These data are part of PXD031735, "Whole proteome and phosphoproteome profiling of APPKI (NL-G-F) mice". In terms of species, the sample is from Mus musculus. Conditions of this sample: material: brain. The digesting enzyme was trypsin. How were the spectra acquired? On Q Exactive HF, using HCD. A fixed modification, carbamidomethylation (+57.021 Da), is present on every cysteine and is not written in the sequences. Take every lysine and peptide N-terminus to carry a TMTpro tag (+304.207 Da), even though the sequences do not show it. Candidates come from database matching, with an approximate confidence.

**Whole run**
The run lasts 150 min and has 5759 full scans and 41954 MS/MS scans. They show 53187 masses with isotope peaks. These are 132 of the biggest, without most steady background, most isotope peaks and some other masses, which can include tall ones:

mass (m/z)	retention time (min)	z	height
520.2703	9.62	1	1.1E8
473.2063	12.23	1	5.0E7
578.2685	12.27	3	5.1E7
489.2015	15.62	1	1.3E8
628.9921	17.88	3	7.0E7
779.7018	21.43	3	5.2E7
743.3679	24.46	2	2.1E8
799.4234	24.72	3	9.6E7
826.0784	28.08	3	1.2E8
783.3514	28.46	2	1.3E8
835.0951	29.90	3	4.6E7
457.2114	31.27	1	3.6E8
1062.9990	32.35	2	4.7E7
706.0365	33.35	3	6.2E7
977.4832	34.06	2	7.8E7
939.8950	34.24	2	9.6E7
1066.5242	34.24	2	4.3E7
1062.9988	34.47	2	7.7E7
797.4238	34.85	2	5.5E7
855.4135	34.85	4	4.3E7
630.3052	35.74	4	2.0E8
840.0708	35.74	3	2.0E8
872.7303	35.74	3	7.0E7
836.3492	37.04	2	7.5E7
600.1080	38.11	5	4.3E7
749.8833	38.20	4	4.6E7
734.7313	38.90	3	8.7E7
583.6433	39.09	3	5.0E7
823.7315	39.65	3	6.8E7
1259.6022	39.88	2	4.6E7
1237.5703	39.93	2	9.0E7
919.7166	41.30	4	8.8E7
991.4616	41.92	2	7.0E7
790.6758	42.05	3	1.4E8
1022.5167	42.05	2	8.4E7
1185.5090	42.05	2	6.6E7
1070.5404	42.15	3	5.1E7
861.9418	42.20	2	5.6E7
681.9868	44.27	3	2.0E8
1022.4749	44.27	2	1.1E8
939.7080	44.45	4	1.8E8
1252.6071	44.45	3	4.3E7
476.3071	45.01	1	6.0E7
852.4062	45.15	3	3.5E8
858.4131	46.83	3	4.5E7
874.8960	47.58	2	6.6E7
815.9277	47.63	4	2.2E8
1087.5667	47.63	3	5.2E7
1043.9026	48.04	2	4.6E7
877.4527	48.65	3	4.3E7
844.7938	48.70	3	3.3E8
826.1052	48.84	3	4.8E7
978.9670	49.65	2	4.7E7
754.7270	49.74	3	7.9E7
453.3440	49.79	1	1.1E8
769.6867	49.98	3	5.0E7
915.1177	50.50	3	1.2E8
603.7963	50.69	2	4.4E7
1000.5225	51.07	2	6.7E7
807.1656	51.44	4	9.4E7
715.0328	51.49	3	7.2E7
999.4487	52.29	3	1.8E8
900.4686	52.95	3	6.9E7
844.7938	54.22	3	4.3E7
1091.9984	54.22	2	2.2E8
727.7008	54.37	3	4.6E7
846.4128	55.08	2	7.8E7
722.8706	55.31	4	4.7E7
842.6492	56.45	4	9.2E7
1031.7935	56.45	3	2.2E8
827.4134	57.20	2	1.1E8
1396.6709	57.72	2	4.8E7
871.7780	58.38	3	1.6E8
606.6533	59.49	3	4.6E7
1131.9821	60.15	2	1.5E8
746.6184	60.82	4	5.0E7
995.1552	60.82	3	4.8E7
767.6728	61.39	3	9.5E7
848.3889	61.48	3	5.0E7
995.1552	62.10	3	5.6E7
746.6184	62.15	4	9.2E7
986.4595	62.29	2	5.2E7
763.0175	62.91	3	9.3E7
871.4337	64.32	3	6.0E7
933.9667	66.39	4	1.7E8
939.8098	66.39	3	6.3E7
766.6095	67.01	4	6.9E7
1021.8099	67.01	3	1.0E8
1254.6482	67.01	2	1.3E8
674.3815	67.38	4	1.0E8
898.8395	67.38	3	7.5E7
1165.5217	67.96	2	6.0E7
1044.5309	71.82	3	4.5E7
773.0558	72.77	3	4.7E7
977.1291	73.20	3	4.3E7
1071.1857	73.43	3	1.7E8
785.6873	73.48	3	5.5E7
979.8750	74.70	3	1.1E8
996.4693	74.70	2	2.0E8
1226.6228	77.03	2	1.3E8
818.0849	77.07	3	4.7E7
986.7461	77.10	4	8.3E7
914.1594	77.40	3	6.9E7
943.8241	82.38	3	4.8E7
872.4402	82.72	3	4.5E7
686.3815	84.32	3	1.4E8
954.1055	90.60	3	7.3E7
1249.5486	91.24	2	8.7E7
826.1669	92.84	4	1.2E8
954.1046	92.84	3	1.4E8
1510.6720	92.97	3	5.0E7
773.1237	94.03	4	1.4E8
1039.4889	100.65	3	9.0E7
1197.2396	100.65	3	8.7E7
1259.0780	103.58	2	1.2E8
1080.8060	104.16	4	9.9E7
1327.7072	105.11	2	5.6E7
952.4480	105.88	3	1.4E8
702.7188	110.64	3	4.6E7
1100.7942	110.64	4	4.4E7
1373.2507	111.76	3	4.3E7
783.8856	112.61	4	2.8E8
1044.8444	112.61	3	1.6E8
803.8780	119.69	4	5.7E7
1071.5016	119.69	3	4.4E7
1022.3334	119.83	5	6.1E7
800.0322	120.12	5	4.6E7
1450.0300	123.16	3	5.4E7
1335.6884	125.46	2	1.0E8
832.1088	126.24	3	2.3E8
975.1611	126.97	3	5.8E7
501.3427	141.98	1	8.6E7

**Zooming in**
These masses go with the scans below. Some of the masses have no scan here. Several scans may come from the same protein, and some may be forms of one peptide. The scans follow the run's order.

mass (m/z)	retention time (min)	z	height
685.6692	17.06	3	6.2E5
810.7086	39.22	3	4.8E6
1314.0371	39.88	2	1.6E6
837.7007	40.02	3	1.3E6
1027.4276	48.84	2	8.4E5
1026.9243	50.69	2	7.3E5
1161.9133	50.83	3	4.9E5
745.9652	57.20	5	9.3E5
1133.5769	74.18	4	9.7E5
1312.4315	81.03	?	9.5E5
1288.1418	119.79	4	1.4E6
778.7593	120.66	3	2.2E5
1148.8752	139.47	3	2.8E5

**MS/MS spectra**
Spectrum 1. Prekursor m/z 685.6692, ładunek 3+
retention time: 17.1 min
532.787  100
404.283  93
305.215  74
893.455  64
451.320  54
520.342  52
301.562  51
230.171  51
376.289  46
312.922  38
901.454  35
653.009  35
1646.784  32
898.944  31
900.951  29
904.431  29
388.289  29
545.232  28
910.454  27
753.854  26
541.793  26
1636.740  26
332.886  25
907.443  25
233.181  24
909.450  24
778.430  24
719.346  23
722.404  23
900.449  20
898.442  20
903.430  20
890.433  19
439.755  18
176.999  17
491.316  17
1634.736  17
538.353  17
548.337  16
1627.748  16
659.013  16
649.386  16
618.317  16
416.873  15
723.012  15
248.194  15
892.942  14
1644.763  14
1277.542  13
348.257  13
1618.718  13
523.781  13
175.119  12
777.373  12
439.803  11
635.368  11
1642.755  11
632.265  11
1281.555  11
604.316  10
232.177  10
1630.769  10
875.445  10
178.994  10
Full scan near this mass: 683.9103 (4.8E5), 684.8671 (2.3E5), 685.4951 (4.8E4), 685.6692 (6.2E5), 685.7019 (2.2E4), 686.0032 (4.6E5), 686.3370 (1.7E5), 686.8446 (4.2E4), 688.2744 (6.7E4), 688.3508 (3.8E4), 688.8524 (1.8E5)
ID: VSGTEDGERSDS[+79.9663]K - secure
From: Somatostatin receptor type 2 (Sstr2, P30875)
Peak identities:
* 305.215 = cleaved tag
* 376.289 = a_1
* 404.283 = b_1
* 439.755 = y_5-98(2+)
* 451.320 = y_1
* 491.316 = b_2
* 520.342 = a_3
* 532.787 = y_7-98(2+)
* 548.337 = b_3
* 618.317 = y_2
* 635.368 = y_3-98
* 649.386 = b_4
* 653.009 = parent-98(3+)
* 719.346 = b_11(2+)
* 722.404 = y_4-98
* 753.854 = b_12-98(2+)
* 777.373 = y_12-98(2+)
* 778.430 = b_5
* 875.445 = b_6-18
* 893.455 = b_6

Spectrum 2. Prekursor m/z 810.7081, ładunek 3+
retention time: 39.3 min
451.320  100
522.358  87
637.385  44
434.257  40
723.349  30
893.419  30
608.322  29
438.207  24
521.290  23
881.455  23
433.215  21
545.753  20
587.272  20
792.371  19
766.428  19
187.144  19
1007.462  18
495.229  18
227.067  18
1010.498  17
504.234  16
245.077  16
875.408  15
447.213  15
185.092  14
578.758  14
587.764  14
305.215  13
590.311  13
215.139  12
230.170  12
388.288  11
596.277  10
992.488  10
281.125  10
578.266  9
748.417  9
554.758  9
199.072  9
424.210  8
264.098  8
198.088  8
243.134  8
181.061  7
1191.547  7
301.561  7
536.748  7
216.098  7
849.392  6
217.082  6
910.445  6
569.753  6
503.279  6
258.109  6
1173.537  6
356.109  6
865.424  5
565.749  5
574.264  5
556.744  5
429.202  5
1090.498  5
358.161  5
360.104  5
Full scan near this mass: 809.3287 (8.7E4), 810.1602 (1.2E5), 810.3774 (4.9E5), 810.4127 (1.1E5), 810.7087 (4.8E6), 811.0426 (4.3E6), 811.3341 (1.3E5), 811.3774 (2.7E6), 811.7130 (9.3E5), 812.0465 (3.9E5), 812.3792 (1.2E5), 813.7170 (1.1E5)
ID: ESSDS[+79.9663]TNTTIEDEDAK - favoured; or ESSDST[+79.9663]NTTIEDEDAK - outside chance
Localization is not certain.
From: Calcium/calmodulin-dependent protein kinase type II subunit beta (Camk2b, P28652)
Peak identities under the best match:
* 187.144 = internal-TI-28
* 198.088 = internal-TN-18
* 215.139 = internal-TI
* 216.098 = internal-TN
* 217.082 = internal-ED-28
* 227.067 = internal-ED-18
* 243.134 = internal-IE
* 245.077 = internal-ED
* 305.215 = cleaved tag
* 358.161 = internal-IED
* 360.104 = internal-DED
* 434.257 = b_1
* 451.320 = y_1
* 503.279 = b_2-18
* 521.290 = b_2
* 522.358 = y_2
* 590.311 = b_3-18
* 608.322 = b_3
* 637.385 = y_3
* 723.349 = b_4
* 748.417 = y_4-18
* 766.428 = y_4
* 792.371 = b_5-98
* 881.455 = y_5
* 893.419 = b_6-98
* 992.488 = y_6-18
* 1007.462 = b_7-98
* 1010.498 = y_6

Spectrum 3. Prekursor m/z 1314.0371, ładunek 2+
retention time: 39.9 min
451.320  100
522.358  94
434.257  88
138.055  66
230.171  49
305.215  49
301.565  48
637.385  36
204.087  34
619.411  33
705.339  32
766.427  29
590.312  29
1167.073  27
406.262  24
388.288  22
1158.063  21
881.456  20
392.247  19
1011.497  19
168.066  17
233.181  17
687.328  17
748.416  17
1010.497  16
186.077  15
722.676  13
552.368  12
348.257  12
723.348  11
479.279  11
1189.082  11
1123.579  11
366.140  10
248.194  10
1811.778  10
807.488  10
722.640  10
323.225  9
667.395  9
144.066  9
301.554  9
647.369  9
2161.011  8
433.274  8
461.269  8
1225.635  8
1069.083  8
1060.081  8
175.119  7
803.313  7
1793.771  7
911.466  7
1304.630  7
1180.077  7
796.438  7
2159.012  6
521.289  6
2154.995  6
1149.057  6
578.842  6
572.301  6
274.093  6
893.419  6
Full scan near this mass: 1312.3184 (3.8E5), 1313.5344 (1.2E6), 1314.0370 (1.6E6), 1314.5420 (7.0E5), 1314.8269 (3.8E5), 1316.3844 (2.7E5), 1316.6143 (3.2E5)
ID: no peptide assigned

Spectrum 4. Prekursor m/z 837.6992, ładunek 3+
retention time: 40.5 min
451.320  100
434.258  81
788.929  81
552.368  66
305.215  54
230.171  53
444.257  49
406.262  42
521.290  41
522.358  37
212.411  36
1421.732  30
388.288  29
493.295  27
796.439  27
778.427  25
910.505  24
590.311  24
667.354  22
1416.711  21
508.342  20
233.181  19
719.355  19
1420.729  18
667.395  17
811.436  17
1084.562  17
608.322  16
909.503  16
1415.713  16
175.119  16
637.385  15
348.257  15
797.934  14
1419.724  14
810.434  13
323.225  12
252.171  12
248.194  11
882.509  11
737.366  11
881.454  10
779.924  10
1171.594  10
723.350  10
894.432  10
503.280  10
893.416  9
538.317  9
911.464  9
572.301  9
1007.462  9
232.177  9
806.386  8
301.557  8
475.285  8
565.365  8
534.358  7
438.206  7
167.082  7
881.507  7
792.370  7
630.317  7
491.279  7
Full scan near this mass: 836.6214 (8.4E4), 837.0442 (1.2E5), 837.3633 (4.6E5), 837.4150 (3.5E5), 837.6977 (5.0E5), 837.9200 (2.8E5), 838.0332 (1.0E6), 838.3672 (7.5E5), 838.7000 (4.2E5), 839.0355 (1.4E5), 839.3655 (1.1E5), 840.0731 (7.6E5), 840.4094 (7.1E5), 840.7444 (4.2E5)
ID: ESSDS[+79.9663]TNTT[+79.9663]IEDEDAK at M+1 - uncertain; or ESSDS[+79.9663]TNT[+79.9663]TIEDEDAK at M+1 - outside chance; or ESSDST[+79.9663]NTT[+79.9663]IEDEDAK at M+1 - outside chance; or ESSDSTNT[+79.9663]T[+79.9663]IEDEDAK at M+1 - outside chance
Localization is not certain.
From: Calcium/calmodulin-dependent protein kinase type II subunit beta (Camk2b, P28652)
Peak identities under the best match:
* 305.215 = cleaved tag
* 406.262 = a_1
* 434.258 = b_1
* 451.320 = y_1
* 493.295 = a_2
* 503.280 = b_2-18
* 521.290 = b_2
* 522.358 = y_2
* 590.311 = b_3-18
* 608.322 = b_3
* 637.385 = y_3
* 723.350 = b_4
* 792.370 = b_5-98
* 881.454 = y_5
* 893.416 = b_6-98
* 1007.462 = b_7-98

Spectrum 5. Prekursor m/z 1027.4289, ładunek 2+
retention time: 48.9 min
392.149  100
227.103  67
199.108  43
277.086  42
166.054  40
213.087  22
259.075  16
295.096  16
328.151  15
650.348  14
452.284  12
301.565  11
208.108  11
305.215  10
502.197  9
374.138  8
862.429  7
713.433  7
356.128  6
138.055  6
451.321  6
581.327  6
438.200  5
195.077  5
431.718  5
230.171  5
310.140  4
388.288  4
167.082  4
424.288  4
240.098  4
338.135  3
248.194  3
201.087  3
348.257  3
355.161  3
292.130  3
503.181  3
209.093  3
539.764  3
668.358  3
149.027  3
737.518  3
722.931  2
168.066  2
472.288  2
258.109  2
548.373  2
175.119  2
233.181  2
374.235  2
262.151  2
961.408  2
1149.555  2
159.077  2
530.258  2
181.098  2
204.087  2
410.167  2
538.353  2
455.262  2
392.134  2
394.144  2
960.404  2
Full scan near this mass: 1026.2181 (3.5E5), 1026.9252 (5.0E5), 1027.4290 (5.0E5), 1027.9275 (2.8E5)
ID: FES[+79.9663]PDSQASAEQPEM[+15.9949] at M+1 - favoured
From: Vacuolar protein sorting-associated protein 26A (Vps26a, P40336), if the peptide is right
Peak identities:
* 159.077 = internal-AS
* 166.054 = y_1
* 199.108 = internal-PE-28
* 201.087 = internal-AE
* 209.093 = internal-PE-18
* 213.087 = internal-PD
* 227.103 = internal-PE
* 240.098 = internal-EQ-18
* 258.109 = internal-EQ
* 277.086 = y_2-18
* 295.096 = y_2
* 305.215 = cleaved tag
* 328.151 = y_3-64
* 355.161 = internal-EQP
* 374.138 = y_3-18
* 392.149 = y_3
* 424.288 = a_1
* 452.284 = b_1
* 502.197 = y_4-18
* 503.181 = y_4-17
* 581.327 = b_2
* 650.348 = b_3-98
* 862.429 = b_5-98
* 960.404 = b_5
* 961.408 = b_5+i

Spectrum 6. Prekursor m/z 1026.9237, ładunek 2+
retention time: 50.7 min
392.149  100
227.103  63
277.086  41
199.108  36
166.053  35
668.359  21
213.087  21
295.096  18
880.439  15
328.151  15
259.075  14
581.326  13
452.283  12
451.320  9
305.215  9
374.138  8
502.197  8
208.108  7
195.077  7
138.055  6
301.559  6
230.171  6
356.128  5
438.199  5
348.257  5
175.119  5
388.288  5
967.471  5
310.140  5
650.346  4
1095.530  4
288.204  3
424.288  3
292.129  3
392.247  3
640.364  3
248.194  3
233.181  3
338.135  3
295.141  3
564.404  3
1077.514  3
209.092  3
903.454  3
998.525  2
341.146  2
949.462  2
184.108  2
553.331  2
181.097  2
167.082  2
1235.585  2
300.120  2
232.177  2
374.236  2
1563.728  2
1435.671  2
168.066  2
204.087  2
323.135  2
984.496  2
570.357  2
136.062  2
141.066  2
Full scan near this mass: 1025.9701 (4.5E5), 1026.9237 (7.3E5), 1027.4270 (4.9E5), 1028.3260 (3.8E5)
ID: FESPDSQAS[+79.9663]AEQPEM[+15.9949] - secure
From: Vacuolar protein sorting-associated protein 26A (Vps26a, P40336)
Peak identities:
* 166.053 = y_1
* 199.108 = internal-PE-28
* 209.092 = internal-PE-18
* 213.087 = internal-PD
* 227.103 = internal-PE
* 277.086 = y_2-18
* 295.096 = y_2
* 300.120 = internal-SPD
* 305.215 = cleaved tag
* 328.151 = y_3-64
* 374.138 = y_3-18
* 392.149 = y_3
* 424.288 = a_1
* 452.283 = b_1
* 502.197 = y_4-18
* 553.331 = a_2
* 581.326 = b_2
* 640.364 = a_3
* 650.346 = b_3-18
* 668.359 = b_3
* 880.439 = b_5
* 949.462 = b_6-18
* 967.471 = b_6
* 1077.514 = b_7-18
* 1095.530 = b_7
* 1235.585 = b_9-98
* 1435.671 = b_11-98
* 1563.728 = b_12-98

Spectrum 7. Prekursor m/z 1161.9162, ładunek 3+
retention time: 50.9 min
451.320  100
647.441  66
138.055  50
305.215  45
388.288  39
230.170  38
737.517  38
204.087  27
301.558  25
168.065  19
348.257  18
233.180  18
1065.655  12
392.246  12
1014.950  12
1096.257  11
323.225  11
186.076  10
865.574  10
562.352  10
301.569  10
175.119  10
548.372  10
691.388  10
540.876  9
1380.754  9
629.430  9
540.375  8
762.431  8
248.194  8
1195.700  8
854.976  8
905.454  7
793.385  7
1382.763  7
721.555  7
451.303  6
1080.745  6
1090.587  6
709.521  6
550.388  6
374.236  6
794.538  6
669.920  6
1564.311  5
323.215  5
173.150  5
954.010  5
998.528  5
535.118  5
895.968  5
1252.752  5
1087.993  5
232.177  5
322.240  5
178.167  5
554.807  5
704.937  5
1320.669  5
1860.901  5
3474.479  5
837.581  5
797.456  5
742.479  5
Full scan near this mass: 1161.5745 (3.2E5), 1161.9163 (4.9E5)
ID: KGAAEEADS[+79.9663]EDS[+79.9663]DAEEKPVK at M+2 - secure
From: Tuftelin-interacting protein 11 (Tfip11, Q9ERA6)
Peak identities:
* 305.215 = cleaved tag
* 451.320 = y_1
* 540.375 = y_4(2+)
* 540.876 = y_4(2+)+i
* 550.388 = y_2
* 629.430 = y_3-18
* 647.441 = y_3
* 704.937 = y_7(2+)
* 709.521 = a_1
* 737.517 = b_1
* 762.431 = internal-AEEK
* 794.538 = b_2
* 837.581 = a_3
* 865.574 = b_3
* 1065.655 = b_5
* 1380.754 = b_8

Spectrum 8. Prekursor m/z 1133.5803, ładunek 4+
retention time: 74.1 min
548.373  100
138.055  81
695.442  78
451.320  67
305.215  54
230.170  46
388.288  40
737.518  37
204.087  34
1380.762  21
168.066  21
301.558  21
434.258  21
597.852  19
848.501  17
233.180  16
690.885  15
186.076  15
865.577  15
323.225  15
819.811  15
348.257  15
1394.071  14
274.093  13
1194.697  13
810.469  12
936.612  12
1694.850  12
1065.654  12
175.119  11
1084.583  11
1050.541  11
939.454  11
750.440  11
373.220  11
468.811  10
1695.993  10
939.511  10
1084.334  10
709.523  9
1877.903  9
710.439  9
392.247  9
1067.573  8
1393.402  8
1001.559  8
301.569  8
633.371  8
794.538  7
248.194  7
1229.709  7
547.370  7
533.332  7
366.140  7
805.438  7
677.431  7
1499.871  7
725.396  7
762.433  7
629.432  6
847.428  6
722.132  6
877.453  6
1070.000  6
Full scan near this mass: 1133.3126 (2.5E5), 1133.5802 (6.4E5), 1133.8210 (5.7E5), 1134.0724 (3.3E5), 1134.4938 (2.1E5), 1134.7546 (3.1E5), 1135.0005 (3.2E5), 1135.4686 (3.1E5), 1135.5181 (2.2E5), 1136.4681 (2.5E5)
ID: KGAAEEADS[+79.9663]EDS[+79.9663]DAEEKPVKQEDFPK at M+1 - secure
From: Tuftelin-interacting protein 11 (Tfip11, Q9ERA6)
Peak identities:
* 305.215 = cleaved tag
* 451.320 = y_1
* 468.811 = b_4(2+)
* 533.332 = b_5(2+)
* 548.373 = y_2
* 597.852 = b_6(2+)
* 629.432 = internal-KPV
* 633.371 = b_7(2+)
* 677.431 = y_3-18
* 690.885 = b_8(2+)
* 695.442 = y_3
* 709.523 = a_1
* 725.396 = b_9-98(2+)
* 737.518 = b_1
* 750.440 = y_7(2+)
* 762.433 = internal-AEEK
* 794.538 = b_2
* 805.438 = internal-KQED
* 810.469 = y_4
* 819.811 = y_13(3+)
* 847.428 = b_11-98(2+)
* 848.501 = y_9(2+)
* 865.577 = b_3
* 936.612 = b_4
* 939.511 = y_5
* 1001.559 = internal-PVKQED
* 1050.541 = y_6-17
* 1065.654 = b_5
* 1067.573 = y_6
* 1194.697 = b_6
* 1380.762 = b_8
* 1499.871 = y_7
* 1695.993 = y_9

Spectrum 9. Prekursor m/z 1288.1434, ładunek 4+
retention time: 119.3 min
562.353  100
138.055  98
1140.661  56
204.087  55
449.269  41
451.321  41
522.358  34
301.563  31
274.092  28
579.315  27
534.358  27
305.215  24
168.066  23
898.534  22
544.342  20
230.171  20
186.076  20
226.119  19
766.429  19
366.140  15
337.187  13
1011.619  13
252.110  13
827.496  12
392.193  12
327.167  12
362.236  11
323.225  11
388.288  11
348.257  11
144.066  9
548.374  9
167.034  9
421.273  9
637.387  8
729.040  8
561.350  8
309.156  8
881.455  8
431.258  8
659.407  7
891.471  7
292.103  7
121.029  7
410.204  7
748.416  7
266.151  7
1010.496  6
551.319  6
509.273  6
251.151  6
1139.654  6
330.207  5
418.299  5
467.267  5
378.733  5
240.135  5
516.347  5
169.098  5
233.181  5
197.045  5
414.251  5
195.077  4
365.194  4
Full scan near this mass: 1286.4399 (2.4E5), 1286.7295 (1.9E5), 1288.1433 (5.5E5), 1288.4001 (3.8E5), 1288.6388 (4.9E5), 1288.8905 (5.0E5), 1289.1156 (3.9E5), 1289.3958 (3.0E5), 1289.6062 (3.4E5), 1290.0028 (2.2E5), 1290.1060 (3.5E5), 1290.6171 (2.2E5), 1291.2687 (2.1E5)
ID: no peptide assigned

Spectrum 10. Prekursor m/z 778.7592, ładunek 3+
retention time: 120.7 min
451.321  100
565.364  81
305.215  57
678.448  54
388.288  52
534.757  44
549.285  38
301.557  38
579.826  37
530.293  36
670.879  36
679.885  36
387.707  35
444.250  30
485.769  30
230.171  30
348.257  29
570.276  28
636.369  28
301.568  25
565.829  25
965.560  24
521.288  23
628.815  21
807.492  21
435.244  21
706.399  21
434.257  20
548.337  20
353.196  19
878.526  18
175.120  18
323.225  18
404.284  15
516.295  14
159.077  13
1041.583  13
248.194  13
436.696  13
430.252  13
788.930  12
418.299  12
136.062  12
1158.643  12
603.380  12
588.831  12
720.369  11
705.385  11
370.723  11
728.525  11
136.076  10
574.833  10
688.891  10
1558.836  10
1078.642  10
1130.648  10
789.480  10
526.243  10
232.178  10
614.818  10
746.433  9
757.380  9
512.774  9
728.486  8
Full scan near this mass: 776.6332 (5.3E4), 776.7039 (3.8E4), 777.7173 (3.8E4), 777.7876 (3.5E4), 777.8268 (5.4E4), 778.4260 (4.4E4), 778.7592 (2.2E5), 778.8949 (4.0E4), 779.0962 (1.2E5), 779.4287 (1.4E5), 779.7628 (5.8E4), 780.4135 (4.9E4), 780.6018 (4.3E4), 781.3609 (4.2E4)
ID: EDRS[+79.9663]LTAVLSAELNK - secure
From: Reticulon-4 (Rtn4, Q99P72)
Peak identities:
* 159.077 = internal-SA
* 305.215 = cleaved tag
* 353.196 = b_3(2+)
* 387.707 = b_4-98(2+)
* 434.257 = b_1
* 436.696 = b_4(2+)
* 444.250 = b_5-98(2+)
* 451.321 = y_1
* 521.288 = a_2
* 530.293 = b_7-98(2+)
* 534.757 = b_6-18(2+)
* 548.337 = y_2-17
* 549.285 = b_2
* 565.364 = y_2
* 570.276 = b_7-18(2+)
* 579.826 = b_8-98(2+)
* 628.815 = b_8(2+)
* 636.369 = b_9-98(2+)
* 678.448 = y_3
* 679.885 = b_10-98(2+)
* 705.385 = b_3
* 789.480 = y_4-18
* 807.492 = y_4
* 878.526 = y_5
* 965.560 = y_6
* 1078.642 = y_7
* 1158.643 = b_8-98
* 1558.836 = b_12-98

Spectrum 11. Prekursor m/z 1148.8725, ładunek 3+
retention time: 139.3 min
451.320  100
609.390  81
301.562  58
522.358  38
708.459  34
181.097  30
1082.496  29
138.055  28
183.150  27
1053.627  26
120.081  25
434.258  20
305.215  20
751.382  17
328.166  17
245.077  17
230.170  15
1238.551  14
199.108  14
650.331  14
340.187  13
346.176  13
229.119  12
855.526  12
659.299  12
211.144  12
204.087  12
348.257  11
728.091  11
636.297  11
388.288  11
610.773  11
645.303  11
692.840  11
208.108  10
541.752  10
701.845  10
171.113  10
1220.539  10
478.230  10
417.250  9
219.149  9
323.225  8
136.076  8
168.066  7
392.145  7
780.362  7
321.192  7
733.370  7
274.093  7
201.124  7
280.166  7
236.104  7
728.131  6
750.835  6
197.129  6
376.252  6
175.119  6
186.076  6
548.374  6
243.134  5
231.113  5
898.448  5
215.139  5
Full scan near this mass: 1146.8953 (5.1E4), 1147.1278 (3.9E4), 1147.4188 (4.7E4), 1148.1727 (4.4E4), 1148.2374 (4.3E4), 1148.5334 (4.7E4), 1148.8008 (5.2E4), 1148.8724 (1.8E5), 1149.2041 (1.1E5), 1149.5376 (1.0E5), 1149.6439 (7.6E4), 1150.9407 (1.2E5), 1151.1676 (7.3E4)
ID: ESETFS[+79.9663]DSS[+79.9663]PIEIIDEFPTFVSAK at M+1 - favoured; or ESETFS[+79.9663]DS[+79.9663]SPIEIIDEFPTFVSAK at M+1 - outside chance
Localization is not certain.
From: Reticulon-4 (Rtn4, Q99P72)
Peak identities under the best match:
* 120.081 = imm. F
* 171.113 = internal-PT-28
* 181.097 = internal-PT-18
* 183.150 = internal-PI-28
* 199.108 = internal-PT
* 201.124 = internal-ID-28
* 211.144 = internal-PI
* 215.139 = internal-IE-28
* 229.119 = internal-ID
* 243.134 = internal-IE
* 245.077 = internal-DE
* 305.215 = cleaved tag
* 328.166 = internal-FPT-18
* 340.187 = internal-PIE
* 346.176 = internal-FPT
* 392.145 = internal-DEF
* 434.258 = b_1
* 451.320 = y_1
* 522.358 = y_2
* 609.390 = y_3
* 650.331 = b_3
* 708.459 = y_4
* 733.370 = b_4-18
* 751.382 = b_4
* 855.526 = y_5
* 898.448 = b_5
* 1053.627 = y_7
* 1082.496 = b_7-98

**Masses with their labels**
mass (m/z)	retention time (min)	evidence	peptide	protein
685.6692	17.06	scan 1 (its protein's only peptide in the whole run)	VSGTEDGERSDS[+79.9663]K	Sstr2 (rests on one peptide)
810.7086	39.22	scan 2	ESSDS[+79.9663]TNTTIEDEDAK (site uncertain)	Camk2b
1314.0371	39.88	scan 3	not assigned	-
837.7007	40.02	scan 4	ESSDS[+79.9663]TNTT[+79.9663]IEDEDAK at M+1 (site uncertain)	Camk2b
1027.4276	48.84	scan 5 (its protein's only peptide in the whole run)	FES[+79.9663]PDSQASAEQPEM[+15.9949] at M+1 (uncertain)	Vps26a, if the peptide is right (rests on one peptide)
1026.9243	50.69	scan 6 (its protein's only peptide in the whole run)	FESPDSQAS[+79.9663]AEQPEM[+15.9949]	Vps26a (rests on one peptide)
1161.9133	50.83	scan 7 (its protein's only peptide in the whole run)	KGAAEEADS[+79.9663]EDS[+79.9663]DAEEKPVK at M+2	Tfip11 (rests on one peptide)
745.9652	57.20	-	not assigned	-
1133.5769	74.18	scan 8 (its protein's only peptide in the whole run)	KGAAEEADS[+79.9663]EDS[+79.9663]DAEEKPVKQEDFPK at M+1	Tfip11 (rests on one peptide)
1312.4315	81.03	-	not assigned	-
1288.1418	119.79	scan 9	not assigned	-
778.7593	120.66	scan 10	EDRS[+79.9663]LTAVLSAELNK	Rtn4
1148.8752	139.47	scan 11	ESETFS[+79.9663]DSS[+79.9663]PIEIIDEFPTFVSAK at M+1 (site uncertain)	Rtn4

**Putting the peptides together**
- Scans 7 and 8: 2 peptides of Tuftelin-interacting protein 11 (Tfip11, Q9ERA6). These scans cover residues 88-113 of its 838 residues.
- Scans 10 and 11: 2 peptides of Reticulon-4 (Rtn4, Q99P72). These scans cover residues 831-854 and 958-972 of its 1162 residues.